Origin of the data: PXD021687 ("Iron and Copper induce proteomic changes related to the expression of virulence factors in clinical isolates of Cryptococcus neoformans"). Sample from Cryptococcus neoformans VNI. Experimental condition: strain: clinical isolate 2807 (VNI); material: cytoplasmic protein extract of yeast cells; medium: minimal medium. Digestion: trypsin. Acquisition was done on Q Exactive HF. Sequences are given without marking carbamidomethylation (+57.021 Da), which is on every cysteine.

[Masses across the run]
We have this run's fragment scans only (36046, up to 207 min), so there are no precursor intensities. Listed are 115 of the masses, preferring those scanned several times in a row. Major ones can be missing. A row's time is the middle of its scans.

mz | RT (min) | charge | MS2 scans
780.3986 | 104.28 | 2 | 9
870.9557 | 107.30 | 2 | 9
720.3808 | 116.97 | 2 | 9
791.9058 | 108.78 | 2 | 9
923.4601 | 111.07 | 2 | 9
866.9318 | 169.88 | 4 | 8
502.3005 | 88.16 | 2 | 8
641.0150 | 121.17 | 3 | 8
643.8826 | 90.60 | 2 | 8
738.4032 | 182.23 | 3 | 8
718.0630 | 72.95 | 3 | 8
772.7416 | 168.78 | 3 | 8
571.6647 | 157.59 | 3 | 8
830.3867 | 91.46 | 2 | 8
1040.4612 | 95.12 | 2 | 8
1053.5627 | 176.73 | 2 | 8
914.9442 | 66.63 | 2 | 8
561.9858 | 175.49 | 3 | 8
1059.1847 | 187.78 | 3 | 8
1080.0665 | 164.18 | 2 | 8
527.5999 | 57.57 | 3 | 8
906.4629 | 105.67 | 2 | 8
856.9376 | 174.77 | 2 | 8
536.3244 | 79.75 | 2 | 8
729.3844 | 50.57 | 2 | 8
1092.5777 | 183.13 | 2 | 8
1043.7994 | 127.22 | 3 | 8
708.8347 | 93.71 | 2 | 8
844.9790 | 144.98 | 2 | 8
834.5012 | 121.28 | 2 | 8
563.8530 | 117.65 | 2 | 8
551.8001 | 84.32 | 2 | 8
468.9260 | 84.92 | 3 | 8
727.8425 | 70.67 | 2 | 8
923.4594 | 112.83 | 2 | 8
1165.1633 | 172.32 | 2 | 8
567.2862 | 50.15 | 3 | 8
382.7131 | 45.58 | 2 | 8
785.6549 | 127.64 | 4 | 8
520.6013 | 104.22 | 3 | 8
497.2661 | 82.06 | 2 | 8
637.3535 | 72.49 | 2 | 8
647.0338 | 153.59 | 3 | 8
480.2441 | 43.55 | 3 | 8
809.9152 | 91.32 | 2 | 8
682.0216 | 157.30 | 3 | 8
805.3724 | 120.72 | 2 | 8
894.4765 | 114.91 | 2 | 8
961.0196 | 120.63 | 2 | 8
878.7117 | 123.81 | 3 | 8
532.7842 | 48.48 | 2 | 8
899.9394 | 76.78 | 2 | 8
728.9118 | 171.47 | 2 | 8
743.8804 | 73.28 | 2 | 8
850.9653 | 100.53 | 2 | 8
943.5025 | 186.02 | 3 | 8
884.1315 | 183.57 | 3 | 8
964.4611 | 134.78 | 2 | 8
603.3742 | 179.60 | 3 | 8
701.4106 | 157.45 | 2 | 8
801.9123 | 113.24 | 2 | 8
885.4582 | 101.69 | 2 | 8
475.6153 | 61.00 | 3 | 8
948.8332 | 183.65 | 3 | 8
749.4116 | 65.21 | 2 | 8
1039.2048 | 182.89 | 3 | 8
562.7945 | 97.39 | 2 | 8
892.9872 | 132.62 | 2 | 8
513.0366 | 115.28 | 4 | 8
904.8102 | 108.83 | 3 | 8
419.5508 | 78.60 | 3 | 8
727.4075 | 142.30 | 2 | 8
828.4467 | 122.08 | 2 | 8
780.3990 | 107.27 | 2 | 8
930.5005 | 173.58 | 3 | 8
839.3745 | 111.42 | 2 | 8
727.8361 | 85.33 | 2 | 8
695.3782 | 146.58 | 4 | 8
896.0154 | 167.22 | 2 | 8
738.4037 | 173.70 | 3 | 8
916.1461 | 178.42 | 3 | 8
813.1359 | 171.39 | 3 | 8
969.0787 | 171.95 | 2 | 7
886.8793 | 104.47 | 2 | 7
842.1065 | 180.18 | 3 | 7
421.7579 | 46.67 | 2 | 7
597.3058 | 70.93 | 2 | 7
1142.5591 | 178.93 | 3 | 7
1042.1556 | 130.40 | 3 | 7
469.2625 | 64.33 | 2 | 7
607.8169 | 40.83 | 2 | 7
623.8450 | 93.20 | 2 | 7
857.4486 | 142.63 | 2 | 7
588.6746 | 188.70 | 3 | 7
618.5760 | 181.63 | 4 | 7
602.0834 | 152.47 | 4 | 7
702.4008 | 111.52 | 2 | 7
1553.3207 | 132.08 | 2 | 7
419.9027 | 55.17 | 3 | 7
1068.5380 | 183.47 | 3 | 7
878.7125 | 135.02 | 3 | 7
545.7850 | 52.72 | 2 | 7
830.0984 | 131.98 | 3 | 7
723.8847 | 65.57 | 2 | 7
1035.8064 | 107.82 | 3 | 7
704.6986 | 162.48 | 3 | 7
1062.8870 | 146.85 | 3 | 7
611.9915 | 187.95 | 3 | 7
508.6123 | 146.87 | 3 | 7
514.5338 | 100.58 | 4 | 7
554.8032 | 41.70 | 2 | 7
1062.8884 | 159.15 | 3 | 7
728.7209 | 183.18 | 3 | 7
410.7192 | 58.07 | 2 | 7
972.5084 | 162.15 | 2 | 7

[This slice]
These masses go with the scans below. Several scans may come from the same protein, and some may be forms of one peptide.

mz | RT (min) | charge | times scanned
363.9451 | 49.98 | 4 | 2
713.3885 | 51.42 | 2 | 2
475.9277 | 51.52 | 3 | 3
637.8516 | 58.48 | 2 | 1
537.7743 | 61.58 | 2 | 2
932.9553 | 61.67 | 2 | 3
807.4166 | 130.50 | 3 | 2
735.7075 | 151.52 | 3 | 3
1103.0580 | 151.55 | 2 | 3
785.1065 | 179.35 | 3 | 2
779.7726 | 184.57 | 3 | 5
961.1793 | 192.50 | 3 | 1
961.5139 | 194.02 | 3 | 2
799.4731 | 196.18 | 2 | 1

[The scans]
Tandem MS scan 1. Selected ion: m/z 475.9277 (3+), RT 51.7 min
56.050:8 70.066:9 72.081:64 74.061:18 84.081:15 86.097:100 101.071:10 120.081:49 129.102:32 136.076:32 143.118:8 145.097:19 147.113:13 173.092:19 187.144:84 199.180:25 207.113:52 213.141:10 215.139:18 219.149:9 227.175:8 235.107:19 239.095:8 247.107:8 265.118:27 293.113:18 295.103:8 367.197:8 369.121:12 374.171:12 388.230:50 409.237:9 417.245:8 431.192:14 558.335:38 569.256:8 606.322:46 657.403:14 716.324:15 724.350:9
Best candidate: TLGNDTHGLLVGTK (low)
Peak labels: 72.081 -> Imm-V; 74.061 -> y1^2; 84.081 -> Imm-K-NH3; 86.097 -> Imm-L/I; 129.102 -> y1-H2O; 147.113 -> y1; 187.144 -> a2; 215.139 -> b2; 606.322 -> y12^2

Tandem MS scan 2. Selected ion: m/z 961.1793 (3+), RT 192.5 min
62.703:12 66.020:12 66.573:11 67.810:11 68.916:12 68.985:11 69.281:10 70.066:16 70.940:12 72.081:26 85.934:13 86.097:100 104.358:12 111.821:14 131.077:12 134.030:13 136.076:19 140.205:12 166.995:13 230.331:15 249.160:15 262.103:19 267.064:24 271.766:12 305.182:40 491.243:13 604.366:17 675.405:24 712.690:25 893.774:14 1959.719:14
Best candidate: IYLATSDSYSHSLAEALASLLASIVSAK (low)
Peak labels: 72.081 -> Imm-V; 86.097 -> Imm-L/I; 136.076 -> Imm-Y; 249.160 -> a2; 305.182 -> y3; 604.366 -> y6; 675.405 -> y7

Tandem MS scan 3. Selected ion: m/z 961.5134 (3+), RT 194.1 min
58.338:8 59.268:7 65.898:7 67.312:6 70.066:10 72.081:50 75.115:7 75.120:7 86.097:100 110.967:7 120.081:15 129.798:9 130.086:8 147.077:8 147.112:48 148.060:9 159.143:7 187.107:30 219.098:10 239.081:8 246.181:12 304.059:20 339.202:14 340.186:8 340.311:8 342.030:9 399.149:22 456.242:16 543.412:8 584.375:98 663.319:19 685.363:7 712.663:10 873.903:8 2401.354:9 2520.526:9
Best candidate: DPDAPIFQVADVGLVADLFESVPQLVK (low)
Peak labels: 70.066 -> Imm-P; 72.081 -> Imm-V; 86.097 -> Imm-L/I; 120.081 -> Imm-F; 130.086 -> y1-NH3; 147.112 -> y1; 187.107 -> int. SV; 246.181 -> y2; 339.202 -> int. PQL; 399.149 -> b4; 584.375 -> y5

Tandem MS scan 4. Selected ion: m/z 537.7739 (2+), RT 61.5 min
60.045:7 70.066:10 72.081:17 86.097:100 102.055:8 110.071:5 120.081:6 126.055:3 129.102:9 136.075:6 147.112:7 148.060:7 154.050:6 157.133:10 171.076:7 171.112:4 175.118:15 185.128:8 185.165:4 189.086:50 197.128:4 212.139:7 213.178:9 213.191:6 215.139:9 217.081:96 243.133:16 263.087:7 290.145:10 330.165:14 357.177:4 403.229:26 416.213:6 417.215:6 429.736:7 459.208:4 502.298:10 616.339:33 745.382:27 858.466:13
Best candidate: SEIENVLDR (high)
Peak labels: 60.045 -> a1; 72.081 -> Imm-V; 86.097 -> Imm-L/I; 102.055 -> Imm-E; 175.118 -> y1; 189.086 -> a2; 215.139 -> int. EI-CO; 217.081 -> b2; 243.133 -> int. EI; 290.145 -> y2; 330.165 -> b3; 357.177 -> int. IEN; 403.229 -> y3; 429.736 -> y7^2; 459.208 -> b4; 502.298 -> y4; 616.339 -> y5; 745.382 -> y6; 858.466 -> y7

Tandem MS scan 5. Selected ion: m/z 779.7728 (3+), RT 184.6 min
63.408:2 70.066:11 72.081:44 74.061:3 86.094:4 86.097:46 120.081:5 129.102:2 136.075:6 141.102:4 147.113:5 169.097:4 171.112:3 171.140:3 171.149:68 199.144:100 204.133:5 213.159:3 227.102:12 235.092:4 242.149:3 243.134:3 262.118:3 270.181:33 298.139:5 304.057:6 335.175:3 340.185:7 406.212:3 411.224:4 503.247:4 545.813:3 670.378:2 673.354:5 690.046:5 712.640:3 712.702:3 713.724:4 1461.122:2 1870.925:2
Best candidate: VVAPELYVAIGISGAIQHLAGMK (low)
Peak labels: 70.066 -> Imm-P; 72.081 -> Imm-V; 74.061 -> y1^2; 86.097 -> Imm-L/I; 129.102 -> y1-H2O; 136.075 -> Imm-Y; 141.102 -> int. AP-CO; 147.113 -> y1; 169.097 -> int. AP; 171.112 -> int. VA; 171.149 -> a2; 199.144 -> b2; 227.102 -> int. PE; 242.149 -> int. IQ; 243.134 -> int. EL; 270.181 -> b3; 298.139 -> int. APE; 335.175 -> y3; 340.185 -> int. PEL; 406.212 -> y4; 411.224 -> int. APEL; 503.247 -> int. PELY; 673.354 -> int. PELYVA; 690.046 -> y20^3; 713.724 -> y21^3

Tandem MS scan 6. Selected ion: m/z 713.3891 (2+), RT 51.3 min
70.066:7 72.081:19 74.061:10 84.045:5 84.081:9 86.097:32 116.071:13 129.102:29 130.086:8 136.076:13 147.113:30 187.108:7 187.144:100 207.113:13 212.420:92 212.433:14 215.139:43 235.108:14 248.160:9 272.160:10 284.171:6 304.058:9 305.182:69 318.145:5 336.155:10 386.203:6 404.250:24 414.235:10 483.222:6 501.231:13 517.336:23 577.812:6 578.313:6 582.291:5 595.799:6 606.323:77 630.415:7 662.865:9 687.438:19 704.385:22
Best candidate: TLGNDTHGLLVGTK (high)
Peak labels: 72.081 -> Imm-V; 74.061 -> a1; 84.081 -> Imm-K-NH3; 86.097 -> Imm-L/I; 129.102 -> y1-H2O; 130.086 -> y1-NH3; 147.113 -> y1; 187.144 -> a2; 215.139 -> b2; 248.160 -> y2; 272.160 -> b3; 305.182 -> y3; 386.203 -> b4; 404.250 -> y4; 483.222 -> b5-H2O; 501.231 -> b5; 517.336 -> y5; 577.812 -> y11^2; 578.313 -> y11^2 M+1; 606.323 -> y12^2; 630.415 -> y6; 662.865 -> y13^2; 687.438 -> y7; 704.385 -> prec-H2O^2

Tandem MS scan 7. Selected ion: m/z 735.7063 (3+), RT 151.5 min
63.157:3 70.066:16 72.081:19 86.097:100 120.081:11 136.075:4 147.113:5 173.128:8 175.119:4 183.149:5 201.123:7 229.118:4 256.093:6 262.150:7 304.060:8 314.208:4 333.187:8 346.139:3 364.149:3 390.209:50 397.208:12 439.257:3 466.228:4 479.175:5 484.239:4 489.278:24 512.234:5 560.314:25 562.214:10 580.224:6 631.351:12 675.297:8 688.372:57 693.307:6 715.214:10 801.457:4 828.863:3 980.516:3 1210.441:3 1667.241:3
Best candidate: ESFDTILDPLADSLGAAVGASR (high)
Peak labels: 70.066 -> Imm-P; 72.081 -> Imm-V; 86.097 -> Imm-L/I; 120.081 -> Imm-F; 173.128 -> int. SL-CO; 175.119 -> y1; 201.123 -> int. SL; 229.118 -> int. LD; 262.150 -> y2; 333.187 -> y3; 346.139 -> b3-H2O; 364.149 -> b3; 390.209 -> y4; 397.208 -> int. DPLA; 439.257 -> int. ILDP; 479.175 -> b4; 484.239 -> int. PLADS; 489.278 -> y5; 560.314 -> y6; 562.214 -> b5-H2O; 580.224 -> b5; 631.351 -> y7; 675.297 -> b6-H2O; 688.372 -> y8; 693.307 -> b6; 801.457 -> y9

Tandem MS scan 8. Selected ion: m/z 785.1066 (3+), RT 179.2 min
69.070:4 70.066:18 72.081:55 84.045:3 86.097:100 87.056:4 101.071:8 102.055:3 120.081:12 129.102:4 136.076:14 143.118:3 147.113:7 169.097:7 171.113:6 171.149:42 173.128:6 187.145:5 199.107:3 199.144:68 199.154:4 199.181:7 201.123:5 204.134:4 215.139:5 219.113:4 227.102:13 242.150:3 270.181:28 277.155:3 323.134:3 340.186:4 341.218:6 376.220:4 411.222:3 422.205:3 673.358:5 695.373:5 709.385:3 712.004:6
Best candidate: VVAPELYVAIGISGAIQHLAGM[+15.9949]K (low)
Peak labels: 70.066 -> Imm-P; 72.081 -> Imm-V; 84.045 -> Imm-E-H2O; 86.097 -> Imm-L/I; 101.071 -> Imm-Q; 102.055 -> Imm-E; 129.102 -> y1-H2O; 136.076 -> Imm-Y; 143.118 -> int. VA-CO; 147.113 -> y1; 169.097 -> int. AP; 171.113 -> int. VA; 171.149 -> a2; 173.128 -> int. IS-CO; 199.107 -> int. PE-CO; 199.144 -> b2; 201.123 -> int. IS; 227.102 -> int. PE; 242.150 -> int. IQ; 270.181 -> b3; 277.155 -> int. LY; 340.186 -> int. PEL; 341.218 -> int. VAIG; 376.220 -> int. LYV; 411.222 -> int. APEL; 422.205 -> y4; 673.358 -> int. PELYVA

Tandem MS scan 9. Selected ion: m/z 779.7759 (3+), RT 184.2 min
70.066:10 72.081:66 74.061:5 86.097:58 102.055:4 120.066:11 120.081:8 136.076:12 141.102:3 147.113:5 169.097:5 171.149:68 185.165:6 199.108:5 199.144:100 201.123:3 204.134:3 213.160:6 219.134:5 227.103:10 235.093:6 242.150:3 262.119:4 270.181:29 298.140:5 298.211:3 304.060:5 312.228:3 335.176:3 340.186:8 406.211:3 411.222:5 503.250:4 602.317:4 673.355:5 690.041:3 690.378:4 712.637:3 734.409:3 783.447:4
Best candidate: VVAPELYVAIGISGAIQHLAGMK (fairly high)
Peak labels: 70.066 -> Imm-P; 72.081 -> Imm-V; 74.061 -> y1^2; 86.097 -> Imm-L/I; 102.055 -> Imm-E; 136.076 -> Imm-Y; 141.102 -> int. AP-CO; 147.113 -> y1; 169.097 -> int. AP; 171.149 -> a2; 199.108 -> int. PE-CO; 199.144 -> b2; 201.123 -> int. IS; 227.103 -> int. PE; 242.150 -> int. IQ; 270.181 -> b3; 298.140 -> int. APE; 335.176 -> y3; 340.186 -> int. PEL; 406.211 -> y4; 411.222 -> int. APEL; 503.250 -> int. PELY; 602.317 -> int. PELYV; 673.355 -> int. PELYVA; 783.447 -> y16^2

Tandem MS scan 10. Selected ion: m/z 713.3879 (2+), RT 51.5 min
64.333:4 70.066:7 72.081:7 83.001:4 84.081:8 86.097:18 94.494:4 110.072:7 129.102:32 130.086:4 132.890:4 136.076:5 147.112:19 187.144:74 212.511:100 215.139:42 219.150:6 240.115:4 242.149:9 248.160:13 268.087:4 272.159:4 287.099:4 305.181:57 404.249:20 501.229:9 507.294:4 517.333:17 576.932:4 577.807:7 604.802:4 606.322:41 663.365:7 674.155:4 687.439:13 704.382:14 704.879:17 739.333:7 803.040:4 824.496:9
Same precursor as scan 6 and at about the same time. The peaks in common include that scan's y1, y2, y3, y4, y5, y7, y11^2 and y12^2.
Best candidate: TLGNDTHGLLVGTK (high)
Peak labels: 72.081 -> Imm-V; 84.081 -> Imm-K-NH3; 86.097 -> Imm-L/I; 110.072 -> Imm-H; 129.102 -> y1-H2O; 130.086 -> y1-NH3; 147.112 -> y1; 187.144 -> a2; 215.139 -> b2; 248.160 -> y2; 272.159 -> b3; 287.099 -> int. GND; 305.181 -> y3; 404.249 -> y4; 501.229 -> b5; 517.333 -> y5; 577.807 -> y11^2; 606.322 -> y12^2; 687.439 -> y7; 704.382 -> prec-H2O^2; 704.879 -> prec-NH3^2; 739.333 -> b7; 824.496 -> y8

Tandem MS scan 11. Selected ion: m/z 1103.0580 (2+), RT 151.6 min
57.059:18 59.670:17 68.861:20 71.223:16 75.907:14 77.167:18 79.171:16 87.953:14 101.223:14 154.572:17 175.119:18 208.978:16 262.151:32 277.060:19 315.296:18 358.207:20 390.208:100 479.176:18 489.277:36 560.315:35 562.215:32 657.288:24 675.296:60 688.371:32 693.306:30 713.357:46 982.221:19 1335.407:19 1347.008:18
The same neutral mass as scan 7, in a different charge state and at about the same time. The peaks in common include that scan's b4, b6, y1, y2, y4, y5, y6 and y8.
Best candidate: ESFDTILDPLADSLGAAVGASR (fairly high)
Peak labels: 175.119 -> y1; 262.151 -> y2; 390.208 -> y4; 479.176 -> b4; 489.277 -> y5; 560.315 -> y6; 562.215 -> b5-H2O; 675.296 -> b6-H2O; 688.371 -> y8; 693.306 -> b6

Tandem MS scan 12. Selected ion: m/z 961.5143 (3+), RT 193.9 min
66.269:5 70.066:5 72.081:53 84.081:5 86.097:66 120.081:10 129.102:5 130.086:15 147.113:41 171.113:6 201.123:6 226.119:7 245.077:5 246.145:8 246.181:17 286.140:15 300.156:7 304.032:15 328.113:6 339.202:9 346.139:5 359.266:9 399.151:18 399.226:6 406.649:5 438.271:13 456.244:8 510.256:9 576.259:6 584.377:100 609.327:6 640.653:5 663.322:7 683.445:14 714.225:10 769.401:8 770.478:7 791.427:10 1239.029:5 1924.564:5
Best candidate: DPDAPIFQVADVGLVADLFESVPQLVK (fairly high)
Peak labels: 70.066 -> Imm-P; 72.081 -> Imm-V; 84.081 -> Imm-K-NH3; 86.097 -> Imm-L/I; 120.081 -> Imm-F; 129.102 -> y1-H2O; 130.086 -> y1-NH3; 147.113 -> y1; 171.113 -> int. VA; 226.119 -> int. PQ; 246.181 -> y2; 286.140 -> int. VAD; 300.156 -> int. ADL; 328.113 -> b3; 339.202 -> int. PQL; 359.266 -> y3; 399.151 -> b4; 399.226 -> int. LVAD; 438.271 -> int. VPQL; 584.377 -> y5; 683.445 -> y6; 770.478 -> y7

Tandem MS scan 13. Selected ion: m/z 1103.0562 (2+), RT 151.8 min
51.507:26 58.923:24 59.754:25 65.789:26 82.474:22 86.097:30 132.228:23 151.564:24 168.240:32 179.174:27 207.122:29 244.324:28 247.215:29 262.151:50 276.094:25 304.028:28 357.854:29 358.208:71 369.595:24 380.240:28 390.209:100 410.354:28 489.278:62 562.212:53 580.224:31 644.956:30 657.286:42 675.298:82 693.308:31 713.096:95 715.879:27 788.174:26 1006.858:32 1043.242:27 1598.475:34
Same neutral mass as scan 7, at another charge and at about the same time. Shared peaks include that scan's b5, b6, y2, y4 and y5.
Best candidate: ESFDTILDPLADSLGAAVGASR (low)
Peak labels: 86.097 -> Imm-L/I; 262.151 -> y2; 390.209 -> y4; 489.278 -> y5; 562.212 -> b5-H2O; 580.224 -> b5; 675.298 -> b6-H2O; 693.308 -> b6

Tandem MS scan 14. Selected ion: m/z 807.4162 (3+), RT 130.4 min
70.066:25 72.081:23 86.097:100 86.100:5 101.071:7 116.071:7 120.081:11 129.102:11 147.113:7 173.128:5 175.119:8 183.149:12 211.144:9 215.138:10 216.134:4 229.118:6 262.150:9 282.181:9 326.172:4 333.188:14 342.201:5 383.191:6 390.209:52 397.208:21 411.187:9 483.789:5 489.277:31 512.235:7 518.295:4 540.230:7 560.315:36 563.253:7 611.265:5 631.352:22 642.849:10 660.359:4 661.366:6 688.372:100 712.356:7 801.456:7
Relative to scan 11, this peptide measures about 215.13 Da heavier. The peaks in common include scan 11's y1, y2, y4, y5, y6 and y8.
Best candidate: SKESFDTILDPLADSLGAAVGASR (fairly high)
Peak labels: 70.066 -> Imm-P; 72.081 -> Imm-V; 86.097 -> Imm-L/I; 120.081 -> Imm-F; 175.119 -> y1; 183.149 -> int. PL-CO; 211.144 -> int. PL; 215.138 -> int. TI; 216.134 -> b2; 229.118 -> int. LD; 262.150 -> y2; 282.181 -> int. PLA; 326.172 -> int. LDP; 333.188 -> y3; 342.201 -> int. ILD; 390.209 -> y4; 397.208 -> int. DPLA; 489.277 -> y5; 560.315 -> y6; 631.352 -> y7; 642.849 -> y14^2; 688.372 -> y8; 801.456 -> y9

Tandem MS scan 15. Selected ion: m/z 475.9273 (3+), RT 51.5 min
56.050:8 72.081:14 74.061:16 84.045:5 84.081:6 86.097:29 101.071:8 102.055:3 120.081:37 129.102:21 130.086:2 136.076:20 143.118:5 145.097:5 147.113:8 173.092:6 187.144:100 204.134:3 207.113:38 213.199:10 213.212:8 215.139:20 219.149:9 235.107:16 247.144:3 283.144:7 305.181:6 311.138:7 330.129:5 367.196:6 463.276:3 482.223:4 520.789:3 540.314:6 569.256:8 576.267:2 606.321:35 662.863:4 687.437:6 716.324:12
The same neutral mass as scan 10, at another charge and at about the same time. Recurring here: that scan's b2, y1, y3, y7 and y12^2.
Best candidate: TLGNDTHGLLVGTK (high)
Peak labels: 72.081 -> Imm-V; 74.061 -> y1^2; 84.081 -> Imm-K-NH3; 86.097 -> Imm-L/I; 129.102 -> y1-H2O; 130.086 -> y1-NH3; 147.113 -> y1; 187.144 -> a2; 215.139 -> b2; 305.181 -> y3; 463.276 -> y9^2; 520.789 -> y10^2; 606.321 -> y12^2; 662.863 -> y13^2; 687.437 -> y7

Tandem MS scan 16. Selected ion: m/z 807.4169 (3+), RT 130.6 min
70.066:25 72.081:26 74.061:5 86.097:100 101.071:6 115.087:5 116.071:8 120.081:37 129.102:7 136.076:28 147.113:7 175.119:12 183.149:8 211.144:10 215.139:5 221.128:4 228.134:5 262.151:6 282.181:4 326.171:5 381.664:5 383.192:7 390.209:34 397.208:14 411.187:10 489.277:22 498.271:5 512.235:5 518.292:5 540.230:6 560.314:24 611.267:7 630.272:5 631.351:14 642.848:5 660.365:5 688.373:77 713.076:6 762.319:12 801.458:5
The same precursor as scan 14 and at about the same time. Recurring here: scan 14's y2, y4, y5, y6, y7, y8, y9 and y14^2.
Best candidate: SKESFDTILDPLADSLGAAVGASR (fairly high)
Peak labels: 70.066 -> Imm-P; 72.081 -> Imm-V; 74.061 -> Imm-T; 86.097 -> Imm-L/I; 120.081 -> Imm-F; 175.119 -> y1; 183.149 -> int. PL-CO; 211.144 -> int. PL; 215.139 -> int. TI; 228.134 -> int. AVG; 262.151 -> y2; 282.181 -> int. PLA; 326.171 -> int. LDP; 390.209 -> y4; 397.208 -> int. DPLA; 489.277 -> y5; 560.314 -> y6; 631.351 -> y7; 642.848 -> y14^2; 688.373 -> y8; 801.458 -> y9

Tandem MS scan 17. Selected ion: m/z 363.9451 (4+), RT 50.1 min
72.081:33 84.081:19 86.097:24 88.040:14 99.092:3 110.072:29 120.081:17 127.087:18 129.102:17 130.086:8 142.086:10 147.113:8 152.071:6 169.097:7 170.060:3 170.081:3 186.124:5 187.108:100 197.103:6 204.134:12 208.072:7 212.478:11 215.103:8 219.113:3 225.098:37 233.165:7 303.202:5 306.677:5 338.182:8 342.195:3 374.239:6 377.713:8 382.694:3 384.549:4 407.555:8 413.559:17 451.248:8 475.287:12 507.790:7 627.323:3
Best candidate: DVSHIFAAHTAVGK (high)
Peak labels: 72.081 -> Imm-V; 84.081 -> Imm-K-NH3; 86.097 -> Imm-L/I; 88.040 -> a1; 110.072 -> Imm-H; 120.081 -> Imm-F; 129.102 -> y1-H2O; 130.086 -> y1-NH3; 147.113 -> y1; 186.124 -> y2-H2O; 187.108 -> a2; 197.103 -> int. SH-CO; 204.134 -> y2; 215.103 -> b2; 219.113 -> int. FA; 225.098 -> int. SH; 303.202 -> y3; 306.677 -> y6^2; 338.182 -> int. SHI; 342.195 -> y7^2; 374.239 -> y4; 377.713 -> y8^2; 384.549 -> y11^3; 413.559 -> y12^3; 451.248 -> y9^2; 475.287 -> y5; 507.790 -> y10^2

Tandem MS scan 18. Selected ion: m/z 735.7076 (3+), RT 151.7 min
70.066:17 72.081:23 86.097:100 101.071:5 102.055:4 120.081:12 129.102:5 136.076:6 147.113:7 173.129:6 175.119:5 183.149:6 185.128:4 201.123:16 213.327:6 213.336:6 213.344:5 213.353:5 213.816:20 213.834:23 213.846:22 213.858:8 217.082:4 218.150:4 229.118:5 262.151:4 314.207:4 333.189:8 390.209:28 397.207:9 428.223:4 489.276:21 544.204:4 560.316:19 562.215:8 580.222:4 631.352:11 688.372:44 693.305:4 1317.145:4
The same neutral mass as scan 11, in a different charge state and at about the same time. Recurring here: that scan's b6, y1, y2, y4, y5, y6 and y8.
Best candidate: ESFDTILDPLADSLGAAVGASR (high)
Peak labels: 70.066 -> Imm-P; 72.081 -> Imm-V; 86.097 -> Imm-L/I; 102.055 -> a1; 120.081 -> Imm-F; 173.129 -> int. SL-CO; 175.119 -> y1; 185.128 -> int. LA; 201.123 -> int. SL; 217.082 -> b2; 229.118 -> int. LD; 262.151 -> y2; 333.189 -> y3; 390.209 -> y4; 397.207 -> int. DPLA; 489.276 -> y5; 560.316 -> y6; 562.215 -> b5-H2O; 580.222 -> b5; 631.352 -> y7; 688.372 -> y8; 693.305 -> b6

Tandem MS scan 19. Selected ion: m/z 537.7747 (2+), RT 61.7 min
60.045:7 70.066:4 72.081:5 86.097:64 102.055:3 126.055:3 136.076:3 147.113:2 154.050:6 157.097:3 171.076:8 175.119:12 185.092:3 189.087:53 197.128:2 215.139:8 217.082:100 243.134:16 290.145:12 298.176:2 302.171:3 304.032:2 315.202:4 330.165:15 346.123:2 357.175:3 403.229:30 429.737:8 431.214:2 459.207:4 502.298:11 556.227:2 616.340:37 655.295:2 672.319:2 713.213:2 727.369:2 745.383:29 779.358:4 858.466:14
The same precursor as scan 4 and at about the same time. Shared peaks include scan 4's y1, y2, y3, y4, y5, y6, y7 and y7^2.
Best candidate: SEIENVLDR (high)
Peak labels: 60.045 -> a1; 72.081 -> Imm-V; 86.097 -> Imm-L/I; 102.055 -> Imm-E; 175.119 -> y1; 189.087 -> a2; 215.139 -> int. EI-CO; 217.082 -> b2; 243.134 -> int. EI; 290.145 -> y2; 302.171 -> a3; 330.165 -> b3; 357.175 -> int. IEN; 403.229 -> y3; 429.737 -> y7^2; 431.214 -> a4; 459.207 -> b4; 502.298 -> y4; 556.227 -> b5-NH3; 616.340 -> y5; 655.295 -> b6-NH3; 672.319 -> b6; 727.369 -> y6-H2O; 745.383 -> y6; 858.466 -> y7

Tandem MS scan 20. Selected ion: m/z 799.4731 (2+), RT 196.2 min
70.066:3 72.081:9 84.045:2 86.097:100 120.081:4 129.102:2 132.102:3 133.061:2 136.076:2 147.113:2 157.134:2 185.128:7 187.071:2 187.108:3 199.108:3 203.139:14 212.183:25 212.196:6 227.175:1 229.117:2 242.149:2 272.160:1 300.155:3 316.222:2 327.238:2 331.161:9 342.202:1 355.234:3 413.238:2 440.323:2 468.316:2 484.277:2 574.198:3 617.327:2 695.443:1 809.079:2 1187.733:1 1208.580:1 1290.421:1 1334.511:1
Best candidate: LAGLLDSSLIADIIAL (fairly high)
Peak labels: 86.097 -> Imm-L/I; 132.102 -> y1; 157.134 -> a2; 185.128 -> b2; 187.071 -> int. AD; 203.139 -> y2; 227.175 -> int. LL; 229.117 -> int. LD; 242.149 -> b3; 300.155 -> int. IAD; 316.222 -> y3; 327.238 -> a4; 342.202 -> int. LLD; 355.234 -> b4; 413.238 -> int. LIAD; 440.323 -> a5; 468.316 -> b5

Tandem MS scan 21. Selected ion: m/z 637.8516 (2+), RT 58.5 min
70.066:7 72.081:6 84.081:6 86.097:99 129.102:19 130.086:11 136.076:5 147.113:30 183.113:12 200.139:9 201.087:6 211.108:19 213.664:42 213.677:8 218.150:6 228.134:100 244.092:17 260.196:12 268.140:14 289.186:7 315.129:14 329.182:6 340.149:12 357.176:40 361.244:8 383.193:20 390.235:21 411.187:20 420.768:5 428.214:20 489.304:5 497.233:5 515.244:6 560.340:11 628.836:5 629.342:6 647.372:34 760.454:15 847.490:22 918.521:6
Best candidate: LNEASLSAVTAAK (high)
Peak labels: 72.081 -> Imm-V; 84.081 -> Imm-K-NH3; 86.097 -> Imm-L/I; 129.102 -> y1-H2O; 130.086 -> y1-NH3; 147.113 -> y1; 200.139 -> a2; 201.087 -> int. EA; 211.108 -> b2-NH3; 218.150 -> y2; 228.134 -> b2; 244.092 -> int. NE; 289.186 -> y3; 315.129 -> int. NEA; 329.182 -> a3; 340.149 -> b3-NH3; 357.176 -> b3; 390.235 -> y4; 411.187 -> b4-NH3; 428.214 -> b4; 489.304 -> y5; 497.233 -> b5-H2O; 515.244 -> b5; 560.340 -> y6; 629.342 -> prec-NH3^2; 647.372 -> y7; 760.454 -> y8; 847.490 -> y9; 918.521 -> y10

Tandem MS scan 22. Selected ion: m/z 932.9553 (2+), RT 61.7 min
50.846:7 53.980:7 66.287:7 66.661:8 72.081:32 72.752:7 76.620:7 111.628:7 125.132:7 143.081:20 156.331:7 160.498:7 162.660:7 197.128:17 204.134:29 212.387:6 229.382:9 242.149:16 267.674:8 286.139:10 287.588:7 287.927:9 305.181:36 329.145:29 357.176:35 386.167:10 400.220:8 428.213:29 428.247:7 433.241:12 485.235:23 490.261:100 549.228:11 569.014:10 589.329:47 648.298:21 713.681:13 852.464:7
Best candidate: AAVDAGYADNSLQVGQTGK (high)
Peak labels: 72.081 -> Imm-V; 143.081 -> b2; 204.134 -> y2; 242.149 -> b3; 286.139 -> int. AVD; 305.181 -> y3; 357.176 -> b4; 400.220 -> a5; 428.213 -> b5; 428.247 -> int. SLQV; 433.241 -> y4; 485.235 -> b6; 490.261 -> y5; 589.329 -> y6; 648.298 -> b7

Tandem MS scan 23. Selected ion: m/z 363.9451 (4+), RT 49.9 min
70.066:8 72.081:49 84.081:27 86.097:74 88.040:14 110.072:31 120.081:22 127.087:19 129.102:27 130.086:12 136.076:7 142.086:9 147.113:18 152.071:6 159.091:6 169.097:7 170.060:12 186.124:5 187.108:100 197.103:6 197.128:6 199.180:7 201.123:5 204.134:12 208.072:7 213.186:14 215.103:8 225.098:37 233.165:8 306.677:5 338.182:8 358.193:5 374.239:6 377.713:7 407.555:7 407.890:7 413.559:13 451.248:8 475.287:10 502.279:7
The same precursor as scan 17 and at about the same time. Shared peaks include scan 17's y1, y2, y4, y5, y6^2, y8^2, y9^2 and y12^3.
Best candidate: DVSHIFAAHTAVGK (high)
Peak labels: 72.081 -> Imm-V; 84.081 -> Imm-K-NH3; 86.097 -> Imm-L/I; 88.040 -> a1; 110.072 -> Imm-H; 120.081 -> Imm-F; 129.102 -> y1-H2O; 130.086 -> y1-NH3; 147.113 -> y1; 186.124 -> y2-H2O; 187.108 -> a2; 197.103 -> int. SH-CO; 204.134 -> y2; 215.103 -> b2; 225.098 -> int. SH; 306.677 -> y6^2; 338.182 -> int. SHI; 374.239 -> y4; 377.713 -> y8^2; 413.559 -> y12^3; 451.248 -> y9^2; 475.287 -> y5

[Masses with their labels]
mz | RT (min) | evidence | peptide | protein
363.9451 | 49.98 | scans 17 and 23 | DVSHIFAAHTAVGK | Probable electron transfer flavoprotein subunit alpha (J9VKA2)
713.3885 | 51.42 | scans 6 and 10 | TLGNDTHGLLVGTK | Probable electron transfer flavoprotein subunit alpha (J9VKA2)
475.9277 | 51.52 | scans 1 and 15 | TLGNDTHGLLVGTK | Probable electron transfer flavoprotein subunit alpha (J9VKA2)
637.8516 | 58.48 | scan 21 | LNEASLSAVTAAK | Probable electron transfer flavoprotein subunit alpha (J9VKA2)
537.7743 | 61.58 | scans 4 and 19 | SEIENVLDR | Probable electron transfer flavoprotein subunit alpha (J9VKA2)
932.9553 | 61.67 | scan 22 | AAVDAGYADNSLQVGQTGK | Probable electron transfer flavoprotein subunit alpha (J9VKA2)
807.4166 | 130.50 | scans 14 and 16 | SKESFDTILDPLADSLGAAVGASR | Probable electron transfer flavoprotein subunit alpha (J9VKA2)
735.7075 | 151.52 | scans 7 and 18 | ESFDTILDPLADSLGAAVGASR | Probable electron transfer flavoprotein subunit alpha (J9VKA2)
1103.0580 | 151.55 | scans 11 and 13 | ESFDTILDPLADSLGAAVGASR | Probable electron transfer flavoprotein subunit alpha (J9VKA2)
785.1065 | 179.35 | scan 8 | VVAPELYVAIGISGAIQHLAGM[+15.9949]K (uncertain) | Probable electron transfer flavoprotein subunit alpha (J9VKA2), if the peptide is right
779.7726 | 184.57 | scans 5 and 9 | VVAPELYVAIGISGAIQHLAGMK | Probable electron transfer flavoprotein subunit alpha (J9VKA2)
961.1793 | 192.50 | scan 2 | IYLATSDSYSHSLAEALASLLASIVSAK (uncertain) | Probable electron transfer flavoprotein subunit alpha (J9VKA2), if the peptide is right
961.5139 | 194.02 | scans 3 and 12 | DPDAPIFQVADVGLVADLFESVPQLVK | Probable electron transfer flavoprotein subunit alpha (J9VKA2)
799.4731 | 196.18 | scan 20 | LAGLLDSSLIADIIAL | Probable electron transfer flavoprotein subunit alpha (J9VKA2)

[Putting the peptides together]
- Scans 4, 6, 7, 9, 10, 11, 12, 14, 15, 16, 17, 18, 19, 20, 21, 22 and 23: 10 peptides of Probable electron transfer flavoprotein subunit alpha (CNAG_06806, J9VKA2). These scans cover residues 38-73, 111-124, 130-145, 237-302 and 313-339 of its 346 residues. Scans 1, 2, 3, 5, 8 and 13 may belong here too.